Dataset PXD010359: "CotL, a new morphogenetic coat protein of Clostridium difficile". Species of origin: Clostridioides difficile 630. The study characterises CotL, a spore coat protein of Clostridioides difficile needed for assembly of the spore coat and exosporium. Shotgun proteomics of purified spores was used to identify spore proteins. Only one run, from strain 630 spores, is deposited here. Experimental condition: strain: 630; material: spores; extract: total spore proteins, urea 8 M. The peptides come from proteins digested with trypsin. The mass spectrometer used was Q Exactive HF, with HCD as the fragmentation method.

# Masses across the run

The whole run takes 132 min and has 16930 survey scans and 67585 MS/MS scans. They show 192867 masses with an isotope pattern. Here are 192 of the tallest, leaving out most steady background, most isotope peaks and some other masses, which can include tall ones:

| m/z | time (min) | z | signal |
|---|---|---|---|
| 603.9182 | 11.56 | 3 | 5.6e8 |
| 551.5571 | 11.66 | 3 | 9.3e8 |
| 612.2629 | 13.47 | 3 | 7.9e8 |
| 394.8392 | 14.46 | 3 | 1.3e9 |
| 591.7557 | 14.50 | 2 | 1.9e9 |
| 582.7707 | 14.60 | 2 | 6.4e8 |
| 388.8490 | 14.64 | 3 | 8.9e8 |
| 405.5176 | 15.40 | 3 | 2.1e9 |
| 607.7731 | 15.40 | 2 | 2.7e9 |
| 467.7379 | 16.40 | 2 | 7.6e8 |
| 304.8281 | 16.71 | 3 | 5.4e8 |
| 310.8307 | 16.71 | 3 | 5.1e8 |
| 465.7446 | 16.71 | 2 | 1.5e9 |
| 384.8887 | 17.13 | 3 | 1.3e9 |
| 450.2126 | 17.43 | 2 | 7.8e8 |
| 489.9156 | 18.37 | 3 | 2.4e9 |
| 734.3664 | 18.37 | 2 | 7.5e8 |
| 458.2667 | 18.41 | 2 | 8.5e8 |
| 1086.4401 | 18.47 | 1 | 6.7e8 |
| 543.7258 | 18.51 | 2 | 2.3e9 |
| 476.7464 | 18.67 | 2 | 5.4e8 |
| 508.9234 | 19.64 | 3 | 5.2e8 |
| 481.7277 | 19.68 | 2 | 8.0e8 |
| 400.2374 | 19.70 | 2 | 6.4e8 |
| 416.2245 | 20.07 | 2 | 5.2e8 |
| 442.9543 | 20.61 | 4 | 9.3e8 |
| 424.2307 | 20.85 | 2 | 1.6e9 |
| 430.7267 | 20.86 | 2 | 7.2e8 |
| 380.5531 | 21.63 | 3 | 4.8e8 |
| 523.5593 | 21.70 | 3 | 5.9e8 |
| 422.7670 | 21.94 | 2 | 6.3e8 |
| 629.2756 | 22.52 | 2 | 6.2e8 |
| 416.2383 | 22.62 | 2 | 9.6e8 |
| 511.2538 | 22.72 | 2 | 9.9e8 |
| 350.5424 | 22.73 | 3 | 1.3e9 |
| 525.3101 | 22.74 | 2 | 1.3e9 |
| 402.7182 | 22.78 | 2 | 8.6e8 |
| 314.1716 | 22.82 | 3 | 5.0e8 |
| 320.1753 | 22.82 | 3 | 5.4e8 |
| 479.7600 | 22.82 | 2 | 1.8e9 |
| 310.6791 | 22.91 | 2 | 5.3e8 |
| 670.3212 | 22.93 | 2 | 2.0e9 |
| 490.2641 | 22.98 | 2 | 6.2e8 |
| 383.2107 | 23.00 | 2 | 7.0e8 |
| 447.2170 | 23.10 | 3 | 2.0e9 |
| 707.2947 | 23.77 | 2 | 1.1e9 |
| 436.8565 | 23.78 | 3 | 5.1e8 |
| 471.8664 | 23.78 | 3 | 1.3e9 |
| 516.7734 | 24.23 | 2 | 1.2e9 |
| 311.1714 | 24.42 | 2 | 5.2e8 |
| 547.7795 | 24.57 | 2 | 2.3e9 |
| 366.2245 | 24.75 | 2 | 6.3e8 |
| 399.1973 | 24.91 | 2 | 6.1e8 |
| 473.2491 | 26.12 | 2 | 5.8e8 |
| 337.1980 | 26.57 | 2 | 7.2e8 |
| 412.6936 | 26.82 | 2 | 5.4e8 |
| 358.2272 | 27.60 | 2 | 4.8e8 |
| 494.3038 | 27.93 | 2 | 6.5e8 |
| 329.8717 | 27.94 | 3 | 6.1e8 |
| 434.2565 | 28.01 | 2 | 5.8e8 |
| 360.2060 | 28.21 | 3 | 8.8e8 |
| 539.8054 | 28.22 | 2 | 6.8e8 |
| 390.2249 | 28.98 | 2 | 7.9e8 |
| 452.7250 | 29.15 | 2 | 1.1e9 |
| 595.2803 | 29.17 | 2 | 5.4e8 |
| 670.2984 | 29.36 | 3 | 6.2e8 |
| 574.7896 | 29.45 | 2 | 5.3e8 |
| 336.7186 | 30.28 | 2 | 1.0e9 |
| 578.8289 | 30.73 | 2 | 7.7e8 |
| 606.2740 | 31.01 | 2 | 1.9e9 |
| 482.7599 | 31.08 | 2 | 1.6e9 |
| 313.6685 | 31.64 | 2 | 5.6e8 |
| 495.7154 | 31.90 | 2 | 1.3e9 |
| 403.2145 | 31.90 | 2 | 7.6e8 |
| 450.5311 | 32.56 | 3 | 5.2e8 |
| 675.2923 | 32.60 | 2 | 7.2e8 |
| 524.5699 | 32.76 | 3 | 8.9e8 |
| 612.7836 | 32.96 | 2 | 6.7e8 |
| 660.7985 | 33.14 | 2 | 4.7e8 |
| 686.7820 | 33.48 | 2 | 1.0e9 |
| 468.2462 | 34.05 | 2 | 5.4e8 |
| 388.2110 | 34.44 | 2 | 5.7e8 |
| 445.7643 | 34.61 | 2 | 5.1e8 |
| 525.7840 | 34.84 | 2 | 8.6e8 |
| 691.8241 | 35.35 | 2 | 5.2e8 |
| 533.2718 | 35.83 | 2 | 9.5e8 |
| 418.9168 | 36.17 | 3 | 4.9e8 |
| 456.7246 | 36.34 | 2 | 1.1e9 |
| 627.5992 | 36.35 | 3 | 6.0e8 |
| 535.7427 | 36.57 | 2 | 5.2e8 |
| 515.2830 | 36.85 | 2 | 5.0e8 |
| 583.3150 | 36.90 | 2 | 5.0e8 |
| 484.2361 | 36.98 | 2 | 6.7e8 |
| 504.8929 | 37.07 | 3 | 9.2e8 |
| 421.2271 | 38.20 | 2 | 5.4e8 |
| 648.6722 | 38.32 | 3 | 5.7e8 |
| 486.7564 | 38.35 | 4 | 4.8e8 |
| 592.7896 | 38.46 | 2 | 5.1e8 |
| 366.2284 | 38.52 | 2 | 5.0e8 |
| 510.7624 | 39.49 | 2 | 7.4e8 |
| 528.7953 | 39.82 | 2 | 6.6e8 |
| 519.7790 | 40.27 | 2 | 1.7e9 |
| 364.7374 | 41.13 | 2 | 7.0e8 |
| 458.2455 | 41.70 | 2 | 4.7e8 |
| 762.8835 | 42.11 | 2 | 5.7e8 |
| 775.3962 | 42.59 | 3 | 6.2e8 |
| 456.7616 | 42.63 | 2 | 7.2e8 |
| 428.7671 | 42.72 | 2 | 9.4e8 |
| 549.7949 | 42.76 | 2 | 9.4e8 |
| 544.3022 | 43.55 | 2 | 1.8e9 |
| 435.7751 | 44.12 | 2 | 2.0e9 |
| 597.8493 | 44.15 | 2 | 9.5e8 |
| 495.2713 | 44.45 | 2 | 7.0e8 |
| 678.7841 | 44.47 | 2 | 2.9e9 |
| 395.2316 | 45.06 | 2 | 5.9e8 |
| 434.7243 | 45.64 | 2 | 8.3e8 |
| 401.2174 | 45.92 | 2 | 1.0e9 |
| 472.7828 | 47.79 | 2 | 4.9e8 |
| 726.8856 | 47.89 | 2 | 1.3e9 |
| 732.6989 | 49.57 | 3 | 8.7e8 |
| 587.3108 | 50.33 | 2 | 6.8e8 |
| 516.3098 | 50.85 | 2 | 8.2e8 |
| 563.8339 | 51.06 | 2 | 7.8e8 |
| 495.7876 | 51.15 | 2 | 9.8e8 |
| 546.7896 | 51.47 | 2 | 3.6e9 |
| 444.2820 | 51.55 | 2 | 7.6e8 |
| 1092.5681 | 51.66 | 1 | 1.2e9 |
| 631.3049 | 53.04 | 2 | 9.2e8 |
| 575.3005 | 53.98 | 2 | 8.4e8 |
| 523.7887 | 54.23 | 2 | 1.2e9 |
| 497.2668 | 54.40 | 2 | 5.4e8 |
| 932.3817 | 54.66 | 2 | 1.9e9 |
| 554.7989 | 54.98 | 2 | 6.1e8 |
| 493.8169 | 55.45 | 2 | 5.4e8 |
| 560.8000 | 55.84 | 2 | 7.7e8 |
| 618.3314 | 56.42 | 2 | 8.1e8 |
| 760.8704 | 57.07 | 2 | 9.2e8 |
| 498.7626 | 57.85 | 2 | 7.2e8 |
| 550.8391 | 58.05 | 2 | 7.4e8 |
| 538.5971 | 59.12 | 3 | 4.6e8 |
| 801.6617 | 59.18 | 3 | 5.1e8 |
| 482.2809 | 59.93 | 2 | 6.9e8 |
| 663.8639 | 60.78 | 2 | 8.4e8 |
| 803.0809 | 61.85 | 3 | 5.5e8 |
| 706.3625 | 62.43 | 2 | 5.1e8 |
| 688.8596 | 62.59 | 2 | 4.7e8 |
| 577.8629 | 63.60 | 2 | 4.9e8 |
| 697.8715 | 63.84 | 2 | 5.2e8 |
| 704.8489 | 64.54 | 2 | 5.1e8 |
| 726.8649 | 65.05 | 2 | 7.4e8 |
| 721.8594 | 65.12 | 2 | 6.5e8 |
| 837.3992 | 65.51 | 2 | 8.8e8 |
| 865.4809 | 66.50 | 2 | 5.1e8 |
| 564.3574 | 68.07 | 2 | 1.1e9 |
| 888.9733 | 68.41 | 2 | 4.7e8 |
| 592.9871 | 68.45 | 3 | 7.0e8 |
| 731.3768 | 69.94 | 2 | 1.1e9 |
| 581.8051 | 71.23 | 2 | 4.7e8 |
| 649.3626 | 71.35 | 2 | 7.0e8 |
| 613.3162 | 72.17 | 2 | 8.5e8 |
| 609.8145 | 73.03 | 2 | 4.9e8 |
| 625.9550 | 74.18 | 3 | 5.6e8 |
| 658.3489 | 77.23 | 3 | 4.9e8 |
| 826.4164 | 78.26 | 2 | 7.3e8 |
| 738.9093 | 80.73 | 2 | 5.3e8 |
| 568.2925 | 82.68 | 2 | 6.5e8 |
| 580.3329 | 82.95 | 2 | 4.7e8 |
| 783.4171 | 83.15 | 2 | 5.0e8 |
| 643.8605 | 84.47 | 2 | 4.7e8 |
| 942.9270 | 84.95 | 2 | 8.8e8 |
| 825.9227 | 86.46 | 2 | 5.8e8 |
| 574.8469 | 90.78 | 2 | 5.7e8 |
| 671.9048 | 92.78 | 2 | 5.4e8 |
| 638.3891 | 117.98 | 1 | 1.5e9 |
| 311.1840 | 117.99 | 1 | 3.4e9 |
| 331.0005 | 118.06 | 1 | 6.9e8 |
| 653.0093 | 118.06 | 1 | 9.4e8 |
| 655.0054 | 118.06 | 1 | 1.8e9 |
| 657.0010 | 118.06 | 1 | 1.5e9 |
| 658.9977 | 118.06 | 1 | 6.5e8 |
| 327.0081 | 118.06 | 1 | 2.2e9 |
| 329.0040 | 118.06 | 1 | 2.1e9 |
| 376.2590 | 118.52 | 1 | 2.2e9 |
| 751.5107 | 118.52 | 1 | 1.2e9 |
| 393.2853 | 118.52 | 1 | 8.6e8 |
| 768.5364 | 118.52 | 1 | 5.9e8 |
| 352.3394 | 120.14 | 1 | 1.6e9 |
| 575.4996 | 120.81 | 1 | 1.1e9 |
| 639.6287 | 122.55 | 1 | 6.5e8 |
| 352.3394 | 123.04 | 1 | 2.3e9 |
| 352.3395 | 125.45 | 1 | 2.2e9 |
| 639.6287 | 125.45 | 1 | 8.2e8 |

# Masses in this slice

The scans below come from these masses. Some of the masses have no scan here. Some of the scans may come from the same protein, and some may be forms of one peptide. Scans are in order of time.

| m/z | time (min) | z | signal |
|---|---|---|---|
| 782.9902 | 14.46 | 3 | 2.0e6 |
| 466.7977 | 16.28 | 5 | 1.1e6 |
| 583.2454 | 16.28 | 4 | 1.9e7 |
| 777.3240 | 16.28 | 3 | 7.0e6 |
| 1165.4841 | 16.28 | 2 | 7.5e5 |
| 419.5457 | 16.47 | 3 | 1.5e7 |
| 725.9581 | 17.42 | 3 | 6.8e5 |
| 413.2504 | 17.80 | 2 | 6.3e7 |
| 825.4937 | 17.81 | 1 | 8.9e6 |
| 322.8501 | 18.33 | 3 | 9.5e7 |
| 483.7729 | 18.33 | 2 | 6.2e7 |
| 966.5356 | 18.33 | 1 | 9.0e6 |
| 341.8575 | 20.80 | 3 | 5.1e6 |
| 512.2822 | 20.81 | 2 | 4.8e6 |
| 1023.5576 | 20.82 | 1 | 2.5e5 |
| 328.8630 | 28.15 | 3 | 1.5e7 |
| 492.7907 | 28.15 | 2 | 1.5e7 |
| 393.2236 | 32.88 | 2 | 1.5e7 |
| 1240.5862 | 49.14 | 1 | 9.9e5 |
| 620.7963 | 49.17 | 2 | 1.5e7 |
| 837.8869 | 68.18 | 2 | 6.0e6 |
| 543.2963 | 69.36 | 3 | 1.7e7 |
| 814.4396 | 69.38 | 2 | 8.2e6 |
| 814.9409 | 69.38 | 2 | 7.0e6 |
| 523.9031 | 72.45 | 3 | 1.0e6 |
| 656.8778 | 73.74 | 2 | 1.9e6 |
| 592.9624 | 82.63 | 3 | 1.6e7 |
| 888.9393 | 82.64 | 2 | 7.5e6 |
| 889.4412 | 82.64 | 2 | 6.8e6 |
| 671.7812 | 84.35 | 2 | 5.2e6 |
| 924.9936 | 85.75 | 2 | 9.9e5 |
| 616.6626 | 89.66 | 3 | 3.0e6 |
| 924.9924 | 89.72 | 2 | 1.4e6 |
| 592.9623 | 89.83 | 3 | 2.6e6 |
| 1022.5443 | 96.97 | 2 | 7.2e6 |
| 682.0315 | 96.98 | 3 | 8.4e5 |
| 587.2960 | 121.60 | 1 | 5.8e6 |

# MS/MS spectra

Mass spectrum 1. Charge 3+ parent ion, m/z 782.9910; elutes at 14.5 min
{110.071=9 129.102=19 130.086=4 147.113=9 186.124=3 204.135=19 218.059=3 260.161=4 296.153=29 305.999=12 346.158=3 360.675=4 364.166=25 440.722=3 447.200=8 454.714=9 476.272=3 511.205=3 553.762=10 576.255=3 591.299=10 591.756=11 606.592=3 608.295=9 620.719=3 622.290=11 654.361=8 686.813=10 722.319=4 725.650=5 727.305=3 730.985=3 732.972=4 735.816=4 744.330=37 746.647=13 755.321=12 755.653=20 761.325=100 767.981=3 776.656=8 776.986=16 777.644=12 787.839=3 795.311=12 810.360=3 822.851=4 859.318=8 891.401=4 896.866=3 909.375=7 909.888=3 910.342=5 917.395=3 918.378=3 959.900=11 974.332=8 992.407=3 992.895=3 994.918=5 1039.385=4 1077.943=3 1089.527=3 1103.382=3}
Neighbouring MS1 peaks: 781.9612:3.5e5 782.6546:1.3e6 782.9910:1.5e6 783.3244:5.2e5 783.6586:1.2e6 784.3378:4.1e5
Peak identities: {"147.113": "y1", "204.135": "y2", "364.166": "y3", "511.205": "y4", "859.318": "y7", "974.332": "y8", "1103.382": "y9", "620.719": "y10 2+", "476.272": "b3", "591.299": "b4", "296.153": "b4 2+", "360.675": "b5 2+", "454.714": "b7 2+", "553.762": "b9 2+", "622.290": "b10 2+", "686.813": "b11 2+", "744.330": "b12 2+", "787.839": "b13 2+", "918.378": "b15 2+", "129.102": "y1-H2O", "130.086": "y1-NH3", "186.124": "y2-H2O", "447.200": "y4-CH4SO", "795.311": "y7-CH4SO", "910.342": "y8-CH4SO", "1039.385": "y9-CH4SO", "891.401": "b7-NH3", "735.816": "b12-NH3 2+", "909.375": "b15-H2O 2+", "761.325": "p-CH4SO 3+", "776.656": "p-H2O 3+", "776.986": "p-NH3 3+", "218.059": "internal C[Carbamidomethyl]G", "110.071": "imm. H"}
Best hit: RYRDESTPTHEDSC[Carbamidomethyl]TM[Oxidation]C[Carbamidomethyl]GK isolated at M+1 (prob. 99%)
Source protein: Phosphomethylpyrimidine synthase (thiC, Q186R0)

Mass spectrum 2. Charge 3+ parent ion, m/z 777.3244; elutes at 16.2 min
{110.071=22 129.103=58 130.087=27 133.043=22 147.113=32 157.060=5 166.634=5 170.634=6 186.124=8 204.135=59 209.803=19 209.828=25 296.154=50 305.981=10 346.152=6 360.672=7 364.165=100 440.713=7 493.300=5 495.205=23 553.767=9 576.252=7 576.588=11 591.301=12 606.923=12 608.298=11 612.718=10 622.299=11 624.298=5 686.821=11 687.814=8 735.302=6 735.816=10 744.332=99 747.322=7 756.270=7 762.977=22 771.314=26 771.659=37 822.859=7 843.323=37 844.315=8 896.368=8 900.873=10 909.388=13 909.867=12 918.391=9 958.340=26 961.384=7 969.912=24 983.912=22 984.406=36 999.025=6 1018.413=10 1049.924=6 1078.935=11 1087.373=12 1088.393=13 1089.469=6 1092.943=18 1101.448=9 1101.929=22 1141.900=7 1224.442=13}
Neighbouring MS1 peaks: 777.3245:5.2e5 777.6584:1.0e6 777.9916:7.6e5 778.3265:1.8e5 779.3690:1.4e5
Peak identities: {"147.113": "y1", "204.135": "y2", "364.165": "y3", "495.205": "y4", "756.270": "y6", "843.323": "y7", "958.340": "y8", "1087.373": "y9", "1224.442": "y10", "612.718": "y10 2+", "591.301": "b4", "296.154": "b4 2+", "360.672": "b5 2+", "553.767": "b9 2+", "622.299": "b10 2+", "686.821": "b11 2+", "744.332": "b12 2+", "918.391": "b15 2+", "983.912": "b16 2+", "129.103": "y1-H2O", "130.087": "y1-NH3", "186.124": "y2-H2O", "346.152": "y3-H2O", "1078.935": "y18-NH3 2+", "735.816": "b12-NH3 2+", "909.388": "b15-H2O 2+", "909.867": "b15-NH3 2+", "771.314": "p-H2O 3+", "771.659": "p-NH3 3+", "110.071": "imm. H", "133.043": "imm. C(cam)", "984.406": "b16 2+ 13C"}
Best hit: RYRDESTPTHEDSC[Carbamidomethyl]TMC[Carbamidomethyl]GK (prob. 99%)
Source protein: Phosphomethylpyrimidine synthase (thiC, Q186R0)

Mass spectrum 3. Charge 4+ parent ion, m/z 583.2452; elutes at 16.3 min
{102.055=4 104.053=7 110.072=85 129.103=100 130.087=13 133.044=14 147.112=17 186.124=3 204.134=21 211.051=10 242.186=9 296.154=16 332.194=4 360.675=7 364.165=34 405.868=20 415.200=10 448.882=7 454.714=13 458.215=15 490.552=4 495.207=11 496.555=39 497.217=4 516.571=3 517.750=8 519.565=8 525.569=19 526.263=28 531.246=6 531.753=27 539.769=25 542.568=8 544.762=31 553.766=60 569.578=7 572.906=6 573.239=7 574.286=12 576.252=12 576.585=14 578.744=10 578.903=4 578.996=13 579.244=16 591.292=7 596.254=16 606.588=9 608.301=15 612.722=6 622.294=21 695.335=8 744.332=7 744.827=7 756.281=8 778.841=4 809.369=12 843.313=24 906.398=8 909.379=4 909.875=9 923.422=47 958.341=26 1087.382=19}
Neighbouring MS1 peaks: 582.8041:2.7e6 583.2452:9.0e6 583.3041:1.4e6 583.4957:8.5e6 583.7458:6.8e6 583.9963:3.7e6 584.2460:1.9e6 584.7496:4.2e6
Same neutral mass as scan 2, in a different charge state and at about the same time. The peaks in common include that scan's y2, y3, y4, y6, y7, y8, y9 and y10 2+.
Peak identities: {"147.112": "y1", "204.134": "y2", "364.165": "y3", "495.207": "y4", "596.254": "y5", "756.281": "y6", "843.313": "y7", "958.341": "y8", "1087.382": "y9", "612.722": "y10 2+", "591.292": "b4", "296.154": "b4 2+", "360.675": "b5 2+", "454.714": "b7 2+", "553.766": "b9 2+", "622.294": "b10 2+", "415.200": "b10 3+", "458.215": "b11 3+", "744.332": "b12 2+", "496.555": "b12 3+", "525.569": "b13 3+", "578.903": "b14 3+", "129.103": "y1-H2O", "130.087": "y1-NH3", "186.124": "y2-H2O", "544.762": "b9-H2O 2+", "778.841": "b13-H2O 2+", "909.379": "b15-H2O 2+", "909.875": "b15-NH3 2+", "578.744": "p-H2O 4+", "578.996": "p-NH3 4+", "102.055": "imm. E", "104.053": "imm. M", "110.072": "imm. H", "133.044": "imm. C(cam)", "579.244": "p-NH3 4+ 13C", "744.827": "b12 2+ 13C"}
Best hit: RYRDESTPTHEDSC[Carbamidomethyl]TMC[Carbamidomethyl]GK (prob. 99%)
Source protein: Phosphomethylpyrimidine synthase (thiC, Q186R0)
Another precursor seems to contribute: IKNNSFENAK, 2+, precursor 582.80. Ions: b2 242.186, y3 332.194, y5 608.301, y6 695.335, y8 923.422

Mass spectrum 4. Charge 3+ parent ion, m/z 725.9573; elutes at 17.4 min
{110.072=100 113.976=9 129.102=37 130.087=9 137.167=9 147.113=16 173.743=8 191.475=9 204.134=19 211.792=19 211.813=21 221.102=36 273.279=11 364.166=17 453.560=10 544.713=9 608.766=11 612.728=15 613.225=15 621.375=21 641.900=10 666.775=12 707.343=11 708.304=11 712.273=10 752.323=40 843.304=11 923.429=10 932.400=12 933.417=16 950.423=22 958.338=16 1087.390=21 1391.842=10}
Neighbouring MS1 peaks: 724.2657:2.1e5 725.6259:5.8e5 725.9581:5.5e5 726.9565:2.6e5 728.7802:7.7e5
Peak identities: {"147.113": "y1", "204.134": "y2", "364.166": "y3", "958.338": "y8", "1087.390": "y9", "612.728": "y10 2+", "752.323": "b6", "950.423": "b8", "608.766": "b10 2+", "129.102": "y1-H2O", "130.087": "y1-NH3", "110.072": "imm. H", "613.225": "y10 2+ 13C"}
Best hit: YRDESTPTHEDSC[Carbamidomethyl]TMC[Carbamidomethyl]GK isolated at M+2 (prob. 90%)
Source protein: Phosphomethylpyrimidine synthase (thiC, Q186R0)

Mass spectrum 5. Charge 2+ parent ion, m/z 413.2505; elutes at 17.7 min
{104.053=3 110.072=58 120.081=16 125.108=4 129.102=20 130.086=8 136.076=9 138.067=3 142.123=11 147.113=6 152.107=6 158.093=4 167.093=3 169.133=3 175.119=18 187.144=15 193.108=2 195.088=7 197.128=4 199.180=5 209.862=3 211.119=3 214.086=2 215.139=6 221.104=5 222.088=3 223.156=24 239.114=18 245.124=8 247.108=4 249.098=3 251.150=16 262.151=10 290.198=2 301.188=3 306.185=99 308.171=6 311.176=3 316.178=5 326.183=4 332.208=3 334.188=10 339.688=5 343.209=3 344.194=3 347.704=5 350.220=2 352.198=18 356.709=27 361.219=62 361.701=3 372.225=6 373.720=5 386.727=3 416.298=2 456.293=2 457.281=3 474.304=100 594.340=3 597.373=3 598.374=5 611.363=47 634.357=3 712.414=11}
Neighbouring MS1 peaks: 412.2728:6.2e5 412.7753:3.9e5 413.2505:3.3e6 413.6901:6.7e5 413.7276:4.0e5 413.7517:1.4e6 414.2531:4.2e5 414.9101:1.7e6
Peak identities: {"175.119": "y1", "262.151": "y2", "361.219": "y3", "474.304": "y4", "611.363": "y5", "306.185": "y5 2+", "712.414": "y6", "356.709": "y6 2+", "215.139": "b2", "352.198": "b3", "158.093": "y1-NH3", "245.124": "y2-NH3", "343.209": "y3-H2O", "344.194": "y3-NH3", "456.293": "y4-H2O", "457.281": "y4-NH3", "594.340": "y5-NH3", "347.704": "y6-H2O 2+", "197.128": "b2-H2O", "334.188": "b3-H2O", "187.144": "a2", "211.119": "internal TH-CO", "221.104": "internal TH-H2O", "223.156": "internal HI-CO", "239.114": "internal TH", "251.150": "internal HI", "350.220": "internal HIV", "110.072": "imm. H"}
Best hit: LTHIVSR (prob. 99%)
Source protein: Phosphomethylpyrimidine synthase (thiC, Q186R0)

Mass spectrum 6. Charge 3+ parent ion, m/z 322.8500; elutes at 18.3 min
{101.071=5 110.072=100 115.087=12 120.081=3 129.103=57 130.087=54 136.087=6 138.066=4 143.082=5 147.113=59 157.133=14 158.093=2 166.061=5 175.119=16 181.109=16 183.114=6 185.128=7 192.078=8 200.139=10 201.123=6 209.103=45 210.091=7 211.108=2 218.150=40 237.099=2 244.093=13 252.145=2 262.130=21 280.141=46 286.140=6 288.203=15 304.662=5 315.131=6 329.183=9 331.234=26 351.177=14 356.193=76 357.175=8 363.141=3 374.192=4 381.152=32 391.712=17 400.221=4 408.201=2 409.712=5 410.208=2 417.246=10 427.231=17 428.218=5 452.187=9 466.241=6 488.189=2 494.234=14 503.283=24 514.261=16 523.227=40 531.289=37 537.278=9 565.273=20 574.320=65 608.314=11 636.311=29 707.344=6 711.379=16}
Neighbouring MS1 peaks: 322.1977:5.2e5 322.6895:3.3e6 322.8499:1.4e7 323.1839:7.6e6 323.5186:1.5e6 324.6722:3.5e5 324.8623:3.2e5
Peak identities: {"147.113": "y1", "218.150": "y2", "331.234": "y3", "503.283": "y5", "252.145": "y5 2+", "574.320": "y6", "711.379": "y7", "356.193": "y7 2+", "391.712": "y8 2+", "427.231": "y9 2+", "185.128": "b2", "636.311": "b7", "129.103": "y1-H2O", "130.087": "y1-NH3", "200.139": "y2-H2O", "201.123": "y2-NH3", "157.133": "a2", "608.314": "a7", "115.087": "internal AA-CO", "143.082": "internal AA", "181.109": "internal AH-CO", "209.103": "internal AH", "244.093": "internal AGD", "280.141": "internal AAH", "286.140": "internal GDI", "351.177": "internal AAHA", "357.175": "internal AGDI", "381.152": "internal HAGD", "110.072": "imm. H"}
Best hit: IAAHAGDIAK (prob. 99%)
Source protein: Phosphomethylpyrimidine synthase (thiC, Q186R0)

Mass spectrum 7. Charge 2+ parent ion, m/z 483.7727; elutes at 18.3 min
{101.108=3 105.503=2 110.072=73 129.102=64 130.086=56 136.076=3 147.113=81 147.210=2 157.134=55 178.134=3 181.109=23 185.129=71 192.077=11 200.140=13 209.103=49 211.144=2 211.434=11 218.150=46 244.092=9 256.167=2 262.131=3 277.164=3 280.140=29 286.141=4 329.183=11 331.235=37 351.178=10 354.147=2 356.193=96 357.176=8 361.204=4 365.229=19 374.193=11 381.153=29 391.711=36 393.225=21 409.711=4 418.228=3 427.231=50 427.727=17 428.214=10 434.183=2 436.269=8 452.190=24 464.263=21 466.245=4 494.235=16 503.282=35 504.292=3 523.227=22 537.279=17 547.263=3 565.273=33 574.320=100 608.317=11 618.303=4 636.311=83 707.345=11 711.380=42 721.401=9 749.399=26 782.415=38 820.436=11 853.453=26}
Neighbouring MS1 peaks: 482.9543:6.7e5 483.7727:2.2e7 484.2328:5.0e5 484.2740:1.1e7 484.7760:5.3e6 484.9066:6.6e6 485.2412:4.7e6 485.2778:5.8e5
Same neutral mass as scan 6, at another charge and at about the same time. Shared peaks include that scan's y2, y3, y5, y6, y7, y7 2+, y8 2+ and y9 2+.
Peak identities: {"147.113": "y1", "218.150": "y2", "331.235": "y3", "503.282": "y5", "574.320": "y6", "711.380": "y7", "356.193": "y7 2+", "782.415": "y8", "391.711": "y8 2+", "853.453": "y9", "427.231": "y9 2+", "185.129": "b2", "256.167": "b3", "393.225": "b4", "464.263": "b5", "636.311": "b7", "749.399": "b8", "820.436": "b9", "129.102": "y1-H2O", "130.086": "y1-NH3", "200.140": "y2-H2O", "418.228": "y9-H2O 2+", "618.303": "b7-H2O", "157.134": "a2", "365.229": "a4", "436.269": "a5", "608.317": "a7", "721.401": "a8", "181.109": "internal AH-CO", "209.103": "internal AH", "244.092": "internal AGD", "280.140": "internal AAH", "286.141": "internal GDI", "351.178": "internal AAHA", "357.176": "internal AGDI", "381.153": "internal HAGD", "101.108": "imm. K", "110.072": "imm. H"}
Best hit: IAAHAGDIAK (prob. 99%)
Source protein: Phosphomethylpyrimidine synthase (thiC, Q186R0)

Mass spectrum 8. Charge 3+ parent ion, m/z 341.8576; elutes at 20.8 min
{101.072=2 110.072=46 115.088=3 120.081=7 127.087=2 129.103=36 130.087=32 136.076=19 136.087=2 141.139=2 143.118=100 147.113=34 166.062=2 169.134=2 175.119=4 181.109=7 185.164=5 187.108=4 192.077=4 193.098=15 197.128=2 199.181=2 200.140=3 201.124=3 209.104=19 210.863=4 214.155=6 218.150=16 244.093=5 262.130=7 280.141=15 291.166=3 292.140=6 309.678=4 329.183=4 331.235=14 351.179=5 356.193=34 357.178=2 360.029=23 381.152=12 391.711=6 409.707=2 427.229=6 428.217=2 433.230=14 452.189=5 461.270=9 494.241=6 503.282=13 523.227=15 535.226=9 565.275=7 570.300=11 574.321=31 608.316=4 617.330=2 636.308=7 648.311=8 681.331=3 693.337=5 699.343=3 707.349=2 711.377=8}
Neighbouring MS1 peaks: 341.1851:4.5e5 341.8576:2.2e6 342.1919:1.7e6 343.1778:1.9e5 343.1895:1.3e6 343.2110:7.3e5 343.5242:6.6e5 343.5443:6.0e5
Compared with scan 7, this peptide measures about 57.02 Da heavier. The peaks in common include scan 7's y2, y3, y5, y6, y7, y7 2+, y8 2+ and y9 2+. Moved by the same mass: scan 7's b7 to 693.337.
Peak identities: {"147.113": "y1", "218.150": "y2", "331.235": "y3", "503.282": "y5", "574.321": "y6", "711.377": "y7", "356.193": "y7 2+", "391.711": "y8 2+", "427.229": "y9 2+", "693.337": "b7", "129.103": "y1-H2O", "130.087": "y1-NH3", "200.140": "y2-H2O", "201.124": "y2-NH3", "143.118": "a1", "214.155": "a2", "181.109": "internal AH-CO", "209.104": "internal AH", "244.093": "internal AGD", "280.141": "internal AAH", "351.179": "internal AAHA", "357.178": "internal AGDI", "381.152": "internal HAGD", "110.072": "imm. H"}
Best hit: [Carbamidomethyl]-IAAHAGDIAK (prob. 90%)
Source protein: Phosphomethylpyrimidine synthase (thiC, Q186R0)

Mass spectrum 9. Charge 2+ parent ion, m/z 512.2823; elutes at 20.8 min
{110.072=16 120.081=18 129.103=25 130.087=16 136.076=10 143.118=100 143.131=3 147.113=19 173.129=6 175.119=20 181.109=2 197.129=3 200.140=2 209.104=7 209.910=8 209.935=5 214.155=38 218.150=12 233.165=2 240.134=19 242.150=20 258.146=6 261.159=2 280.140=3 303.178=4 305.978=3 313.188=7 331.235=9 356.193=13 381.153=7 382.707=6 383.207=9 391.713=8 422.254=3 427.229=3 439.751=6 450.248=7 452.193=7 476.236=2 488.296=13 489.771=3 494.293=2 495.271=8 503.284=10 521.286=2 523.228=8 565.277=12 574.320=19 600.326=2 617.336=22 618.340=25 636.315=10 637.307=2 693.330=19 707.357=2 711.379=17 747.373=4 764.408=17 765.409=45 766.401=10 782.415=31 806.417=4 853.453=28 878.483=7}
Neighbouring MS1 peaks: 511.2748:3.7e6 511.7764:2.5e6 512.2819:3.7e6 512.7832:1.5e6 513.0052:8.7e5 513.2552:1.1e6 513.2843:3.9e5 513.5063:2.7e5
The same neutral mass as scan 8, at another charge and at about the same time. Shared peaks include that scan's y2, y3, y5, y6, y7, y7 2+, y8 2+ and y9 2+.
Peak identities: {"147.113": "y1", "218.150": "y2", "331.235": "y3", "503.284": "y5", "574.320": "y6", "711.379": "y7", "356.193": "y7 2+", "782.415": "y8", "391.713": "y8 2+", "853.453": "y9", "427.229": "y9 2+", "242.150": "b2", "313.188": "b3", "450.248": "b4", "521.286": "b5", "693.330": "b7", "806.417": "b8", "129.103": "y1-H2O", "130.087": "y1-NH3", "200.140": "y2-H2O", "764.408": "y8-H2O", "382.707": "y8-H2O 2+", "143.118": "a1", "214.155": "a2", "422.254": "a4", "181.109": "internal AH-CO", "209.104": "internal AH", "280.140": "internal AAH", "381.153": "internal HAGD", "110.072": "imm. H"}
Best hit: [Carbamidomethyl]-IAAHAGDIAK (prob. 85%)
Source protein: Phosphomethylpyrimidine synthase (thiC, Q186R0)

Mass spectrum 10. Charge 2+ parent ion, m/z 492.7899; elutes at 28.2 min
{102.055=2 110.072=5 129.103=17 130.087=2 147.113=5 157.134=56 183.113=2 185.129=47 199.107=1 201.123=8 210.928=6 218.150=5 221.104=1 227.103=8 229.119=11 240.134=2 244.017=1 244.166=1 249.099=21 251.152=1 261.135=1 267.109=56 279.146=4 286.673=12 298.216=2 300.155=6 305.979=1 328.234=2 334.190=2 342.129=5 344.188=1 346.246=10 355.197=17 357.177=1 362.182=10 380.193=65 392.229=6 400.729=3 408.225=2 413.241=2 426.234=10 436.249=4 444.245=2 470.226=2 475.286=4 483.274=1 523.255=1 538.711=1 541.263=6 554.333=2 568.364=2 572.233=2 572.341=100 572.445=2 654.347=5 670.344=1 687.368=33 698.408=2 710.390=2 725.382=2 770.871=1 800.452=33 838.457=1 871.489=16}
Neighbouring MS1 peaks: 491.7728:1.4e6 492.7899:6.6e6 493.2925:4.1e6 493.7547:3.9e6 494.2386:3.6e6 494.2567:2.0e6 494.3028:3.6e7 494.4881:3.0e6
Peak identities: {"147.113": "y1", "218.150": "y2", "346.246": "y3", "475.286": "y4", "572.341": "y5", "286.673": "y5 2+", "687.368": "y6", "344.188": "y6 2+", "800.452": "y7", "400.729": "y7 2+", "871.489": "y8", "436.249": "y8 2+", "185.129": "b2", "298.216": "b3", "413.241": "b4", "129.103": "y1-H2O", "130.087": "y1-NH3", "201.123": "y2-NH3", "328.234": "y3-H2O", "554.333": "y5-H2O", "670.344": "y6-NH3", "157.134": "a2", "199.107": "internal PE-CO", "227.103": "internal PE", "229.119": "internal ID", "300.155": "internal AID", "342.129": "internal DPE", "355.197": "internal PEK", "426.234": "internal PEKA", "470.226": "internal DPEK", "102.055": "imm. E"}
Best hit: LAIDPEKAK (prob. 99%)
Source protein: Phosphomethylpyrimidine synthase (thiC, Q186R0)

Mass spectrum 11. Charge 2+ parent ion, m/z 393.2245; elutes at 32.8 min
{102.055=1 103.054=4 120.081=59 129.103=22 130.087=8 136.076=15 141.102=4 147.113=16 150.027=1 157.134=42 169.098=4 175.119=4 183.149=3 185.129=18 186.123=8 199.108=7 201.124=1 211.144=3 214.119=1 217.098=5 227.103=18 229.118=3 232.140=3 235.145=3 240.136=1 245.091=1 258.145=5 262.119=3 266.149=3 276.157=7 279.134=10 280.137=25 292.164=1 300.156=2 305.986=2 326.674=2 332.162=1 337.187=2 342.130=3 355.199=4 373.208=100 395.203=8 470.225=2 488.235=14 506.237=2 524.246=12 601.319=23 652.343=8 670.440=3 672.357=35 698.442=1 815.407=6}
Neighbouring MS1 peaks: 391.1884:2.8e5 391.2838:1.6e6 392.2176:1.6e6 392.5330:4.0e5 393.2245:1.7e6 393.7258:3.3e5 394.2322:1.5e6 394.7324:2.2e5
Compared with scan 10, this peptide measures about 199.13 Da lighter. The peaks in common include scan 10's b2 and y1. Moved by the same mass: that scan's y4 to 276.157 (y2 here), y5 to 373.208 (y3 here), y6 to 488.235 (y4 here), y7 to 601.319 (y5 here), y8 to 672.357 (y6 here).
Peak identities: {"147.113": "y1", "276.157": "y2", "373.208": "y3", "488.235": "y4", "601.319": "y5", "672.357": "y6", "185.129": "b2", "129.103": "y1-H2O", "130.087": "y1-NH3", "258.145": "y2-H2O", "355.199": "y3-H2O", "470.225": "y4-H2O", "157.134": "a2", "199.108": "internal PE-CO", "201.124": "internal ID-CO", "227.103": "internal PE", "229.118": "internal ID", "300.156": "internal AID", "342.130": "internal DPE", "102.055": "imm. E"}
Best hit: LAIDPEK (prob. 99%)
Source protein: Phosphomethylpyrimidine synthase (thiC, Q186R0)

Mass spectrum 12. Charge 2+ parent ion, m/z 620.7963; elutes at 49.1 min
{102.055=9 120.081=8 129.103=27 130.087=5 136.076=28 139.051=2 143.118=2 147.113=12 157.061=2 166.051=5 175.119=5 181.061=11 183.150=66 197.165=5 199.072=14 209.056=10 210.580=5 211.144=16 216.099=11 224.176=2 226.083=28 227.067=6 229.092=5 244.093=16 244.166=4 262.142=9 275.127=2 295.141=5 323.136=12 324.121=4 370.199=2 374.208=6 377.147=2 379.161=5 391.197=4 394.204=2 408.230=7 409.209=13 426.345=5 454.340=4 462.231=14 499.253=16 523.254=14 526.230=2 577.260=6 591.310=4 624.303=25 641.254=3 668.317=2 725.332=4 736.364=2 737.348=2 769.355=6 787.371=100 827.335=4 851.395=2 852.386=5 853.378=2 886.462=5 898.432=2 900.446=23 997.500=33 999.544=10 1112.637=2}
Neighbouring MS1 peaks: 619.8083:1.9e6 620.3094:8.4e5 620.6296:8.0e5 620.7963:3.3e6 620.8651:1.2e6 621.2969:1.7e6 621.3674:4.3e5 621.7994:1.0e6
Peak identities: {"147.113": "y1", "262.142": "y2", "409.209": "y3", "523.254": "y4", "624.303": "y5", "787.371": "y6", "900.446": "y7", "997.500": "y8", "499.253": "y8 2+", "244.093": "b2", "129.103": "y1-H2O", "130.087": "y1-NH3", "391.197": "y3-H2O", "769.355": "y6-H2O", "226.083": "b2-H2O", "227.067": "b2-NH3", "323.136": "b3-H2O", "324.121": "b3-NH3", "102.055": "a1", "216.099": "a2", "183.150": "internal PI-CO", "211.144": "internal PI", "374.208": "internal PIY", "377.147": "internal NFD", "379.161": "internal YTN", "526.230": "internal YTNF", "736.364": "internal PIYTNF", "120.081": "imm. F", "136.076": "imm. Y"}
Best hit: ENPIYTNFDK (prob. 99%)
Source protein: Phosphomethylpyrimidine synthase (thiC, Q186R0)

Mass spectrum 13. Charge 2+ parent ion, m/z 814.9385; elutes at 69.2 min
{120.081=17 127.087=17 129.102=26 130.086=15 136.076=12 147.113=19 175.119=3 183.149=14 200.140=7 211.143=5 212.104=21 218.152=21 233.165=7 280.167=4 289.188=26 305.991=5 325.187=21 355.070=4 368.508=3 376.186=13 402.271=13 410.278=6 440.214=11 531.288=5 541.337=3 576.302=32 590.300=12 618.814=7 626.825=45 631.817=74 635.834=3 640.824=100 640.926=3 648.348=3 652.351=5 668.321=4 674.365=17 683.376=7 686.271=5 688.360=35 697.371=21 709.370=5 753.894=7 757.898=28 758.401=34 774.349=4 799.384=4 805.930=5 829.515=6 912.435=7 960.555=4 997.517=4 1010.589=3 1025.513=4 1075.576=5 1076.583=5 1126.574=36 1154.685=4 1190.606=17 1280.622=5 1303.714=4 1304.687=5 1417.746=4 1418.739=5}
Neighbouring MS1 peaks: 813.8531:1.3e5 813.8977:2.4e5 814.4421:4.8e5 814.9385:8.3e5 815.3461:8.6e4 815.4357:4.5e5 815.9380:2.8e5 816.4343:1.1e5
Peak identities: {"147.113": "y1", "218.152": "y2", "289.188": "y3", "402.271": "y4", "829.515": "y8", "960.555": "y9", "1075.576": "y10", "1190.606": "y11", "652.351": "y12 2+", "1417.746": "y13", "709.370": "y13 2+", "757.898": "y14 2+", "211.143": "b2", "325.187": "b3", "668.321": "b6", "129.102": "y1-H2O", "130.086": "y1-NH3", "200.140": "y2-H2O", "183.149": "a2", "805.930": "p-NH3 2+", "440.214": "internal PNLD", "758.401": "y14 2+ 13C", "1076.583": "y10 13C", "1418.739": "y13 13C"}
Best hit: LPNLDDMKEGIIAAK isolated at M+1 (prob. 99%)
Source protein: Phosphomethylpyrimidine synthase (thiC, Q186R0)

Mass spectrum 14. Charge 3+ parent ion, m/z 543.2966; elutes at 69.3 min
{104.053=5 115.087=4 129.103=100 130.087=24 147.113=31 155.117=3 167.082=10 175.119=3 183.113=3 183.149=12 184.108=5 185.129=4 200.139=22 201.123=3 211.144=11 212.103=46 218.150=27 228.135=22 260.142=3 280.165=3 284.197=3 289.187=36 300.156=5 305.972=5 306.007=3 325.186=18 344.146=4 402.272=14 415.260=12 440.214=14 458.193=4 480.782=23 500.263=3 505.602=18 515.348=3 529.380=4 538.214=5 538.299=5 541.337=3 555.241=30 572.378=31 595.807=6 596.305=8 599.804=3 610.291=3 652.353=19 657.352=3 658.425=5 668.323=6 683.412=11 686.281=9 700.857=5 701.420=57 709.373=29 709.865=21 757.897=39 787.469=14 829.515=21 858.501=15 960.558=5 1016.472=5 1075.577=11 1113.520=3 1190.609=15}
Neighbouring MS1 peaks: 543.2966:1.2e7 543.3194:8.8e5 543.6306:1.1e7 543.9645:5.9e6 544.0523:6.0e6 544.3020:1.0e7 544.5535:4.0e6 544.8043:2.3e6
Peak identities: {"147.113": "y1", "218.150": "y2", "289.187": "y3", "402.272": "y4", "572.378": "y6", "701.420": "y7", "829.515": "y8", "415.260": "y8 2+", "960.558": "y9", "480.782": "y9 2+", "1075.577": "y10", "538.299": "y10 2+", "1190.609": "y11", "595.807": "y11 2+", "652.353": "y12 2+", "709.373": "y13 2+", "757.897": "y14 2+", "505.602": "y14 3+", "211.144": "b2", "325.186": "b3", "668.323": "b6", "1113.520": "b10", "129.103": "y1-H2O", "130.087": "y1-NH3", "200.139": "y2-H2O", "201.123": "y2-NH3", "683.412": "y7-H2O", "700.857": "y13-NH3 2+", "183.149": "a2", "184.108": "internal PN-CO", "185.129": "internal IA", "212.103": "internal PN", "228.135": "internal NL", "260.142": "internal MK", "284.197": "internal GII", "300.156": "internal EGI", "344.146": "internal LDD", "440.214": "internal PNLD", "555.241": "internal PNLDD", "686.281": "internal PNLDDM", "104.053": "imm. M", "596.305": "y11 2+ 13C"}
Best hit: LPNLDDMKEGIIAAK (prob. 99%)
Source protein: Phosphomethylpyrimidine synthase (thiC, Q186R0)

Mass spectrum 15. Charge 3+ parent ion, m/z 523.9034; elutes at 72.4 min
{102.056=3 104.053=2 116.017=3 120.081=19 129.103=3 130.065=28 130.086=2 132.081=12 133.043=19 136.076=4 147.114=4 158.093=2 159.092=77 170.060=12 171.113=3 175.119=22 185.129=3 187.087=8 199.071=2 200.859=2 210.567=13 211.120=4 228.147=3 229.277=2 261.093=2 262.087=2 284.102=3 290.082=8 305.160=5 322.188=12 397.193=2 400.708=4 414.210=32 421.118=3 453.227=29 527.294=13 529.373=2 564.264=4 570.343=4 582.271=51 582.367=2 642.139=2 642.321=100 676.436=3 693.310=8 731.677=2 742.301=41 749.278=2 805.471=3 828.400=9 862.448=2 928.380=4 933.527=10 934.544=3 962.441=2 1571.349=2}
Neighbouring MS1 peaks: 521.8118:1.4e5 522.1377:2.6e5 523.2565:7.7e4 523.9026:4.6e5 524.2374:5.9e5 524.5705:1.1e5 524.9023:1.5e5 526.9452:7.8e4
Peak identities: {"175.119": "y1", "322.188": "y2", "453.227": "y3", "582.271": "y4", "742.301": "y5", "928.380": "y6", "228.147": "b2", "414.210": "b4", "527.294": "b5", "642.321": "b6", "828.400": "b7", "158.093": "y1-NH3", "305.160": "y2-NH3", "564.264": "y4-H2O", "211.120": "b2-NH3", "261.093": "internal EM", "262.087": "internal C[Carbamidomethyl]E-CO", "290.082": "internal C[Carbamidomethyl]E", "421.118": "internal C[Carbamidomethyl]EM", "102.056": "imm. E", "104.053": "imm. M", "120.081": "imm. F", "133.043": "imm. C(cam)", "159.092": "imm. W"}
Best hit: ARADLDWC[Carbamidomethyl]EMFR (prob. 99%)
Source protein: Phosphomethylpyrimidine synthase (thiC, Q186R0)

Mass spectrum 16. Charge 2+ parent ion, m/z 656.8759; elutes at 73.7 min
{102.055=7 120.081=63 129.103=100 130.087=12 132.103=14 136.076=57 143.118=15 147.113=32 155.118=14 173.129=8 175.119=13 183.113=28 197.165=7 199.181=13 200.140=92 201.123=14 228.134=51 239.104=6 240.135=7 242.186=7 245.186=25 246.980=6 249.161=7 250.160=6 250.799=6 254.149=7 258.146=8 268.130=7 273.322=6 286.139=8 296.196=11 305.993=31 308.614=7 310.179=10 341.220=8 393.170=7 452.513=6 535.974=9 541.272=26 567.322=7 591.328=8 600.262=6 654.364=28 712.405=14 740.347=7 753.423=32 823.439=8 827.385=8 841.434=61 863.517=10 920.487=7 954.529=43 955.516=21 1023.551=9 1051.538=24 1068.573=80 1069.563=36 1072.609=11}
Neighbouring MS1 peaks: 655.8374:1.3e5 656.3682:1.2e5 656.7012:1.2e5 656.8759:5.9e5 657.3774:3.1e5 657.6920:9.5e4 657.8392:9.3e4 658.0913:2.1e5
Peak identities: {"132.103": "y1", "245.186": "y2", "242.186": "b2", "712.405": "b6", "841.434": "b7", "954.529": "b8", "1068.573": "b9", "591.328": "b10 2+", "341.220": "y3-H2O", "823.439": "b7-H2O", "1051.538": "b9-NH3", "102.055": "imm. E"}
Best hit: KILNNEELNLI (prob. 99%)
Source protein: Phosphomethylpyrimidine synthase (thiC, Q186R0)

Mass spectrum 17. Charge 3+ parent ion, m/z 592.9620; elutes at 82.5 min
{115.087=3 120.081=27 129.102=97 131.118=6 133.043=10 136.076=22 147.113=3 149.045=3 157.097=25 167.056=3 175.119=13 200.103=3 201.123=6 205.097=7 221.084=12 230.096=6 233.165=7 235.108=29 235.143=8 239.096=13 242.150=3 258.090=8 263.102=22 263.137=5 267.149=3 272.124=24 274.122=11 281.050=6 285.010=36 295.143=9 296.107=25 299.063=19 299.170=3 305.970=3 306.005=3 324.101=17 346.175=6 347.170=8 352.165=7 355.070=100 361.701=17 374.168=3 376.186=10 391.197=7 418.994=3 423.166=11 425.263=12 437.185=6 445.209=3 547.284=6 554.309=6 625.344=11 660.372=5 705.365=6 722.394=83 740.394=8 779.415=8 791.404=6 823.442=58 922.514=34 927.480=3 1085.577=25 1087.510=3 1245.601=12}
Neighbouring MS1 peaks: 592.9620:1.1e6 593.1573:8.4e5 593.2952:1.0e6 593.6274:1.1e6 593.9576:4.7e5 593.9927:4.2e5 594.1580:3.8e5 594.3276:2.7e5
Peak identities: {"175.119": "y1", "425.263": "y3", "554.309": "y4", "625.344": "y5", "722.394": "y6", "361.701": "y6 2+", "823.442": "y7", "922.514": "y8", "1085.577": "y9", "1245.601": "y10", "157.097": "b2", "272.124": "b3", "705.365": "y6-NH3", "129.102": "a2", "201.123": "internal VT", "235.108": "internal DF-CO", "263.102": "internal DF", "274.122": "internal LC[Carbamidomethyl]", "296.107": "internal C[Carbamidomethyl]Y-CO", "324.101": "internal C[Carbamidomethyl]Y", "376.186": "internal DFL", "437.185": "internal LC[Carbamidomethyl]Y", "120.081": "imm. F", "133.043": "imm. C(cam)", "136.076": "imm. Y"}
Best hit: GVDFLC[Carbamidomethyl]YVTPAEHLR (prob. 99%)
Source protein: Phosphomethylpyrimidine synthase (thiC, Q186R0)

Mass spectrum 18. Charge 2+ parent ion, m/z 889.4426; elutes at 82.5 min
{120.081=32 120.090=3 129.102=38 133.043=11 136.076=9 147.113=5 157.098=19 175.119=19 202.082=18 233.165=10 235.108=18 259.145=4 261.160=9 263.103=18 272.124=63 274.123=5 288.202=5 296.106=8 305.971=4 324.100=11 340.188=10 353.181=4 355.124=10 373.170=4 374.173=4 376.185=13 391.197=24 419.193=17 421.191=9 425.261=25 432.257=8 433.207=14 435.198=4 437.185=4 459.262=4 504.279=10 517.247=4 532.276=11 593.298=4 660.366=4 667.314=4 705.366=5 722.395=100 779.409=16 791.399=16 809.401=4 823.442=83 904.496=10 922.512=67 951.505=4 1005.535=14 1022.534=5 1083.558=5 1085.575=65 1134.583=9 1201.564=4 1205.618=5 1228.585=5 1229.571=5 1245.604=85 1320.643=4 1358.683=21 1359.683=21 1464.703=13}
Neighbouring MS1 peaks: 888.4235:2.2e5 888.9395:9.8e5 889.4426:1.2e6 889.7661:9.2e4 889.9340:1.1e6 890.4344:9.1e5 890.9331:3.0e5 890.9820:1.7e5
Peak identities: {"175.119": "y1", "288.202": "y2", "425.261": "y3", "722.395": "y6", "823.442": "y7", "922.512": "y8", "1085.575": "y9", "1245.604": "y10", "1358.683": "y11", "157.098": "b2", "272.124": "b3", "419.193": "b4", "532.276": "b5", "705.366": "y6-NH3", "904.496": "y8-H2O", "1228.585": "y10-NH3", "129.102": "a2", "391.197": "a4", "504.279": "a5", "233.165": "internal FL-CO", "235.108": "internal DF-CO", "261.160": "internal FL", "263.103": "internal DF", "274.123": "internal LC[Carbamidomethyl]", "296.106": "internal C[Carbamidomethyl]Y-CO", "324.100": "internal C[Carbamidomethyl]Y", "376.185": "internal DFL", "421.191": "internal FLC[Carbamidomethyl]", "435.198": "internal PAEH", "437.185": "internal LC[Carbamidomethyl]Y", "120.081": "imm. F", "133.043": "imm. C(cam)", "136.076": "imm. Y", "1359.683": "y11 13C"}
Best hit: GVDFLC[Carbamidomethyl]YVTPAEHLR isolated at M+1 (prob. 99%)
Source protein: Phosphomethylpyrimidine synthase (thiC, Q186R0)

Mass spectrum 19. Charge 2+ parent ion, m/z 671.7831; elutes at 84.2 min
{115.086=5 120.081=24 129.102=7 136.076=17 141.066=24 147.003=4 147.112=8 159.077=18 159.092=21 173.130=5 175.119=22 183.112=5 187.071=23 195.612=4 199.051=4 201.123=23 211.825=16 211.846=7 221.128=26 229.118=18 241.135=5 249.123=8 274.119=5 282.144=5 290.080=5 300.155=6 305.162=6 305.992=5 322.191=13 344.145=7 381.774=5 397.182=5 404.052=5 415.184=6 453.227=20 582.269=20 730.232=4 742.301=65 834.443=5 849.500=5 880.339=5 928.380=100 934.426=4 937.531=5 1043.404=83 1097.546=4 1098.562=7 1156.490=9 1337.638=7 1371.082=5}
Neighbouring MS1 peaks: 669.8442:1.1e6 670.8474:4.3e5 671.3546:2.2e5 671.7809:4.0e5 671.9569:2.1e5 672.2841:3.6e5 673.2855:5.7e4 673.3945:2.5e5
Against scan 15, the neutral mass is about 227.14 Da lighter. The peaks in common include scan 15's y1, y3, y4, y5 and y6. Moved by the same mass: scan 15's b4 to 187.071 (b2 here), b5 to 300.155 (b3 here), b6 to 415.184 (b4 here).
Peak identities: {"175.119": "y1", "453.227": "y3", "582.269": "y4", "742.301": "y5", "928.380": "y6", "1043.404": "y7", "1156.490": "y8", "187.071": "b2", "300.155": "b3", "415.184": "b4", "305.162": "y2-NH3", "282.144": "b3-H2O", "159.077": "a2", "201.123": "internal DL-CO", "229.118": "internal DL", "290.080": "internal C[Carbamidomethyl]E", "344.145": "internal DLD", "120.081": "imm. F", "159.092": "imm. W"}
Best hit: ADLDWC[Carbamidomethyl]EMFR (prob. 99%)
Source protein: Phosphomethylpyrimidine synthase (thiC, Q186R0)

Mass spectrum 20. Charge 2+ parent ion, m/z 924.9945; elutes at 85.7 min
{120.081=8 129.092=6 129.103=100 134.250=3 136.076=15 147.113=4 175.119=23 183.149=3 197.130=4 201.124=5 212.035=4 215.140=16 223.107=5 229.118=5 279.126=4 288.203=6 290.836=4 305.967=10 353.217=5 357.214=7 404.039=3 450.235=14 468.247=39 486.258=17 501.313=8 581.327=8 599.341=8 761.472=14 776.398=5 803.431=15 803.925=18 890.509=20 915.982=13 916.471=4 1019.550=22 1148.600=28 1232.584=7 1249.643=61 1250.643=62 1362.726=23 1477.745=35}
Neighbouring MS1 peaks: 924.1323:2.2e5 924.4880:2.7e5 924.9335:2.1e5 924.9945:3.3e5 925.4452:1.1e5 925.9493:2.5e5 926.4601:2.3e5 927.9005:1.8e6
Peak identities: {"175.119": "y1", "288.203": "y2", "501.313": "y4", "761.472": "y6", "890.509": "y7", "1019.550": "y8", "1148.600": "y9", "1249.643": "y10", "1362.726": "y11", "1477.745": "y12", "803.431": "y13 2+", "486.258": "b4", "599.341": "b5", "353.217": "b3-H2O", "468.247": "b4-H2O", "581.327": "b5-H2O", "215.140": "a2", "915.982": "p-NH3 2+", "201.124": "internal DI-CO", "229.118": "internal DI", "357.214": "internal LKD", "120.081": "imm. F", "1250.643": "y10 13C"}
Best hit: ELKDITEEEFLNVIR isolated at M+1 (prob. 99%)
Source protein: Phosphomethylpyrimidine synthase (thiC, Q186R0)

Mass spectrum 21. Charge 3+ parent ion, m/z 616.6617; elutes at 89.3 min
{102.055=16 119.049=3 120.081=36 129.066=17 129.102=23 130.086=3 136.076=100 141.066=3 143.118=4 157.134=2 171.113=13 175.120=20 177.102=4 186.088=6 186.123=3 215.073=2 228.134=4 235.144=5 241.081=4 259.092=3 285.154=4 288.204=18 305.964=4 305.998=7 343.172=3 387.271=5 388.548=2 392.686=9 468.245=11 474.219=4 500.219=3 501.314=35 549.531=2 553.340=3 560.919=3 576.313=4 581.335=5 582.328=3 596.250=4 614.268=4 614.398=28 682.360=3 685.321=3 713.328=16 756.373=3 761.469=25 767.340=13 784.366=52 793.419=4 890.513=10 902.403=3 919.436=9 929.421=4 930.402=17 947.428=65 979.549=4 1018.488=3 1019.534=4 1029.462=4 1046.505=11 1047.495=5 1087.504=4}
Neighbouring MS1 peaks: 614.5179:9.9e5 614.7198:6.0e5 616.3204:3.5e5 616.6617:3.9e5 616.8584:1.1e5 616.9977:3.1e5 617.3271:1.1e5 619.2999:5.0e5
Peak identities: {"175.120": "y1", "288.204": "y2", "387.271": "y3", "501.314": "y4", "614.398": "y5", "761.469": "y6", "890.513": "y7", "1019.534": "y8", "1087.504": "b9", "468.245": "b4-H2O", "581.335": "b5-H2O", "102.055": "a1", "120.081": "imm. F"}
Best hit: ELKDITEEEFLNVIR (prob. 99%)
Source protein: Phosphomethylpyrimidine synthase (thiC, Q186R0)

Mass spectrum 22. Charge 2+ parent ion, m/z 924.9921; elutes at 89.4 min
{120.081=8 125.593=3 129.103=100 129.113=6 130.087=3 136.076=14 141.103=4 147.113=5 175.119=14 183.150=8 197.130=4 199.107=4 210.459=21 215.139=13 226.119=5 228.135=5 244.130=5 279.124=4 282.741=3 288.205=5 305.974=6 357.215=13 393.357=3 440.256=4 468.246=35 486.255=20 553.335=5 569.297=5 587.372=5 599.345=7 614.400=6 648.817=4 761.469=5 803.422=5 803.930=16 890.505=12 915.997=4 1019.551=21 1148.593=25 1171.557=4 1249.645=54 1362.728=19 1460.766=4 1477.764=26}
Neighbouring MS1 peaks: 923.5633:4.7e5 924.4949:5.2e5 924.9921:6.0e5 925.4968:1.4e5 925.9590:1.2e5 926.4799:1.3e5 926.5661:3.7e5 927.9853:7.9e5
Peak identities: {"175.119": "y1", "288.205": "y2", "614.400": "y5", "761.469": "y6", "890.505": "y7", "1019.551": "y8", "1148.593": "y9", "1249.645": "y10", "1362.728": "y11", "1477.764": "y12", "803.422": "y13 2+", "486.255": "b4", "599.345": "b5", "468.246": "b4-H2O", "215.139": "a2", "228.135": "internal LN", "244.130": "internal KD", "357.215": "internal LKD", "120.081": "imm. F", "129.113": "imm. R", "803.930": "y13 2+ 13C"}
Best hit: ELKDITEEEFLNVIR isolated at M+1 (prob. 99%)
Source protein: Phosphomethylpyrimidine synthase (thiC, Q186R0)

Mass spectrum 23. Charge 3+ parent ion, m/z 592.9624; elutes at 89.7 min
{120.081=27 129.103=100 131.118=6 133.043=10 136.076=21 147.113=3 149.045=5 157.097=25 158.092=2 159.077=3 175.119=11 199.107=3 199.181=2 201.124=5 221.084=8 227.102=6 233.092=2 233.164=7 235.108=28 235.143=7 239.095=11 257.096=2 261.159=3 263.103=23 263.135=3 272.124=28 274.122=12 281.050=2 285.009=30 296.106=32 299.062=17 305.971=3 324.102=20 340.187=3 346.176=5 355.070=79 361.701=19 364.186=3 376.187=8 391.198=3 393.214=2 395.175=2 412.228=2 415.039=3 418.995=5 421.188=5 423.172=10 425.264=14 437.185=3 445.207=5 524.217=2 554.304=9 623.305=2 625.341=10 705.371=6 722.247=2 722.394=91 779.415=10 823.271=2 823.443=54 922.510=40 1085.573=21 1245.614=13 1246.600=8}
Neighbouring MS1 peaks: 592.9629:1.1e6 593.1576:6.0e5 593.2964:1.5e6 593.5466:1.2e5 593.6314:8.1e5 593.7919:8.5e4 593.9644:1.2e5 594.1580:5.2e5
Same precursor as scan 17, but 7 min later. Recurring here: scan 17's y4, y5, y6, y6 2+, y7, y8, y9 and y10.
Peak identities: {"175.119": "y1", "425.264": "y3", "554.304": "y4", "625.341": "y5", "722.394": "y6", "361.701": "y6 2+", "823.443": "y7", "412.228": "y7 2+", "922.510": "y8", "1085.573": "y9", "1245.614": "y10", "623.305": "y10 2+", "157.097": "b2", "272.124": "b3", "158.092": "y1-NH3", "705.371": "y6-NH3", "129.103": "a2", "199.107": "internal TP", "201.124": "internal VT", "233.164": "internal FL-CO", "235.108": "internal DF-CO", "261.159": "internal FL", "263.103": "internal DF", "274.122": "internal LC[Carbamidomethyl]", "296.106": "internal C[Carbamidomethyl]Y-CO", "324.102": "internal C[Carbamidomethyl]Y", "346.176": "internal YVT-H2O", "364.186": "internal YVT", "376.187": "internal DFL", "421.188": "internal FLC[Carbamidomethyl]", "423.172": "internal C[Carbamidomethyl]YV", "437.185": "internal LC[Carbamidomethyl]Y", "524.217": "internal C[Carbamidomethyl]YVT", "120.081": "imm. F", "133.043": "imm. C(cam)", "136.076": "imm. Y"}
Best hit: GVDFLC[Carbamidomethyl]YVTPAEHLR (prob. 99%)
Source protein: Phosphomethylpyrimidine synthase (thiC, Q186R0)

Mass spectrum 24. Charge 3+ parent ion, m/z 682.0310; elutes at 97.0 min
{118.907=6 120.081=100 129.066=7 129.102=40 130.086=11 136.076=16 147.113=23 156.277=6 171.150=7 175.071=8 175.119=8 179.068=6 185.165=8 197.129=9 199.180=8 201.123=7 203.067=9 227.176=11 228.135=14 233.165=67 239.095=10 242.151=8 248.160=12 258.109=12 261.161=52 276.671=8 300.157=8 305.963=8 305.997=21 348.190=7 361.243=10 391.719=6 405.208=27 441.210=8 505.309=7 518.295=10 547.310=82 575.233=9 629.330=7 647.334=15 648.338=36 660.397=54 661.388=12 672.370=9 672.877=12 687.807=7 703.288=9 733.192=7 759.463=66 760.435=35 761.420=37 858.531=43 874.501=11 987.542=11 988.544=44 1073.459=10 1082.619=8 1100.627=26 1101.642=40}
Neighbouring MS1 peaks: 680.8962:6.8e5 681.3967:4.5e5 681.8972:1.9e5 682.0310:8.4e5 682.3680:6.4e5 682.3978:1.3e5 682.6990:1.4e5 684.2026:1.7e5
Peak identities: {"147.113": "y1", "248.160": "y2", "361.243": "y3", "547.310": "y5", "660.397": "y6", "759.463": "y7", "858.531": "y8", "203.067": "b2", "575.233": "b6", "703.288": "b7", "1073.459": "b10", "129.102": "y1-H2O", "130.086": "y1-NH3", "175.071": "a2", "300.157": "internal LGE"}
Best hit: DSTDGVQIQELVVLGELTK (prob. 99%)
Source protein: Phosphomethylpyrimidine synthase (thiC, Q186R0)
Another precursor seems to contribute: FLLNLIELGGGSK, 2+, precursor 680.90. Ions: b2 261.161, y4 348.190, y5 405.208, y6 518.295, y7 647.334, y10 987.542, y11 1100.627

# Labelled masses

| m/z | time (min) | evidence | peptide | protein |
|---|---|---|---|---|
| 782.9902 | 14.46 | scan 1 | RYRDESTPTHEDSC[Carbamidomethyl]TM[Oxidation]C[Carbamidomethyl]GK isolated at M+1 | thiC |
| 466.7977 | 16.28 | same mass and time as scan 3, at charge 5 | RYRDESTPTHEDSC[Carbamidomethyl]TMC[Carbamidomethyl]GK | thiC |
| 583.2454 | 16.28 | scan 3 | RYRDESTPTHEDSC[Carbamidomethyl]TMC[Carbamidomethyl]GK | thiC |
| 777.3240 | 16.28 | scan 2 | RYRDESTPTHEDSC[Carbamidomethyl]TMC[Carbamidomethyl]GK | thiC |
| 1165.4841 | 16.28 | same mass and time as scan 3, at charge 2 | RYRDESTPTHEDSC[Carbamidomethyl]TMC[Carbamidomethyl]GK | thiC |
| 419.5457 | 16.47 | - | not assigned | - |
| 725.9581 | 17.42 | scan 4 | YRDESTPTHEDSC[Carbamidomethyl]TMC[Carbamidomethyl]GK isolated at M+2 | thiC |
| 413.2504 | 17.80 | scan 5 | LTHIVSR | thiC |
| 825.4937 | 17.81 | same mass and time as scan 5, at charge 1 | LTHIVSR | thiC |
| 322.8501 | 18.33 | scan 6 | IAAHAGDIAK | thiC |
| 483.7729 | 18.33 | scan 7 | IAAHAGDIAK | thiC |
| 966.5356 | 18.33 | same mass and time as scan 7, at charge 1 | IAAHAGDIAK | thiC |
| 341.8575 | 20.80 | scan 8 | [Carbamidomethyl]-IAAHAGDIAK | thiC |
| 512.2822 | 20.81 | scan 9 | [Carbamidomethyl]-IAAHAGDIAK | thiC |
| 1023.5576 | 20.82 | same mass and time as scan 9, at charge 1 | [Carbamidomethyl]-IAAHAGDIAK | thiC |
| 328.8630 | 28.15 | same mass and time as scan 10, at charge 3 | LAIDPEKAK | thiC |
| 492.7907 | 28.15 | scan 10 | LAIDPEKAK | thiC |
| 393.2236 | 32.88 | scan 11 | LAIDPEK | thiC |
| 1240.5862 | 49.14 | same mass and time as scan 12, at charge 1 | ENPIYTNFDK | thiC |
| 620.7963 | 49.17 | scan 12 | ENPIYTNFDK | thiC |
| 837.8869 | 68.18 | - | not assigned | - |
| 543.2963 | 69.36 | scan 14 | LPNLDDMKEGIIAAK | thiC |
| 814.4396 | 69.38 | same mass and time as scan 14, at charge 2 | LPNLDDMKEGIIAAK | thiC |
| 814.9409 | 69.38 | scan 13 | LPNLDDMKEGIIAAK isolated at M+1 | thiC |
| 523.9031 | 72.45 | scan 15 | ARADLDWC[Carbamidomethyl]EMFR | thiC |
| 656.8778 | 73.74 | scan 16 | KILNNEELNLI | thiC |
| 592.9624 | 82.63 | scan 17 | GVDFLC[Carbamidomethyl]YVTPAEHLR | thiC |
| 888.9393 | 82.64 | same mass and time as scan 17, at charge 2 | GVDFLC[Carbamidomethyl]YVTPAEHLR | thiC |
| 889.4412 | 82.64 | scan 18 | GVDFLC[Carbamidomethyl]YVTPAEHLR isolated at M+1 | thiC |
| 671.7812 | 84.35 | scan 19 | ADLDWC[Carbamidomethyl]EMFR | thiC |
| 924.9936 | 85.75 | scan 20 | ELKDITEEEFLNVIR isolated at M+1 | thiC |
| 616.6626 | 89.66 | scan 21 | ELKDITEEEFLNVIR | thiC |
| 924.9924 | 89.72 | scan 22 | ELKDITEEEFLNVIR isolated at M+1 | thiC |
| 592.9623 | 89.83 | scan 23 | GVDFLC[Carbamidomethyl]YVTPAEHLR | thiC |
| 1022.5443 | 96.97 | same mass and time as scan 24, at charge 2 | DSTDGVQIQELVVLGELTK | thiC |
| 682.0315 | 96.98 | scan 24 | DSTDGVQIQELVVLGELTK | thiC |
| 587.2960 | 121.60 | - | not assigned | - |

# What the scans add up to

- Scans 1, 2, 3, 4, 5, 6, 7, 8, 9, 10, 11, 12, 13, 14, 15, 16, 17, 18, 19, 20, 21, 22, 23 and 24: 14 peptides of Phosphomethylpyrimidine synthase (thiC, Q186R0). These scans cover residues 136-150, 180-186, 201-210, 235-253, 321-360, 375-414 and 423-433 of its 433 residues.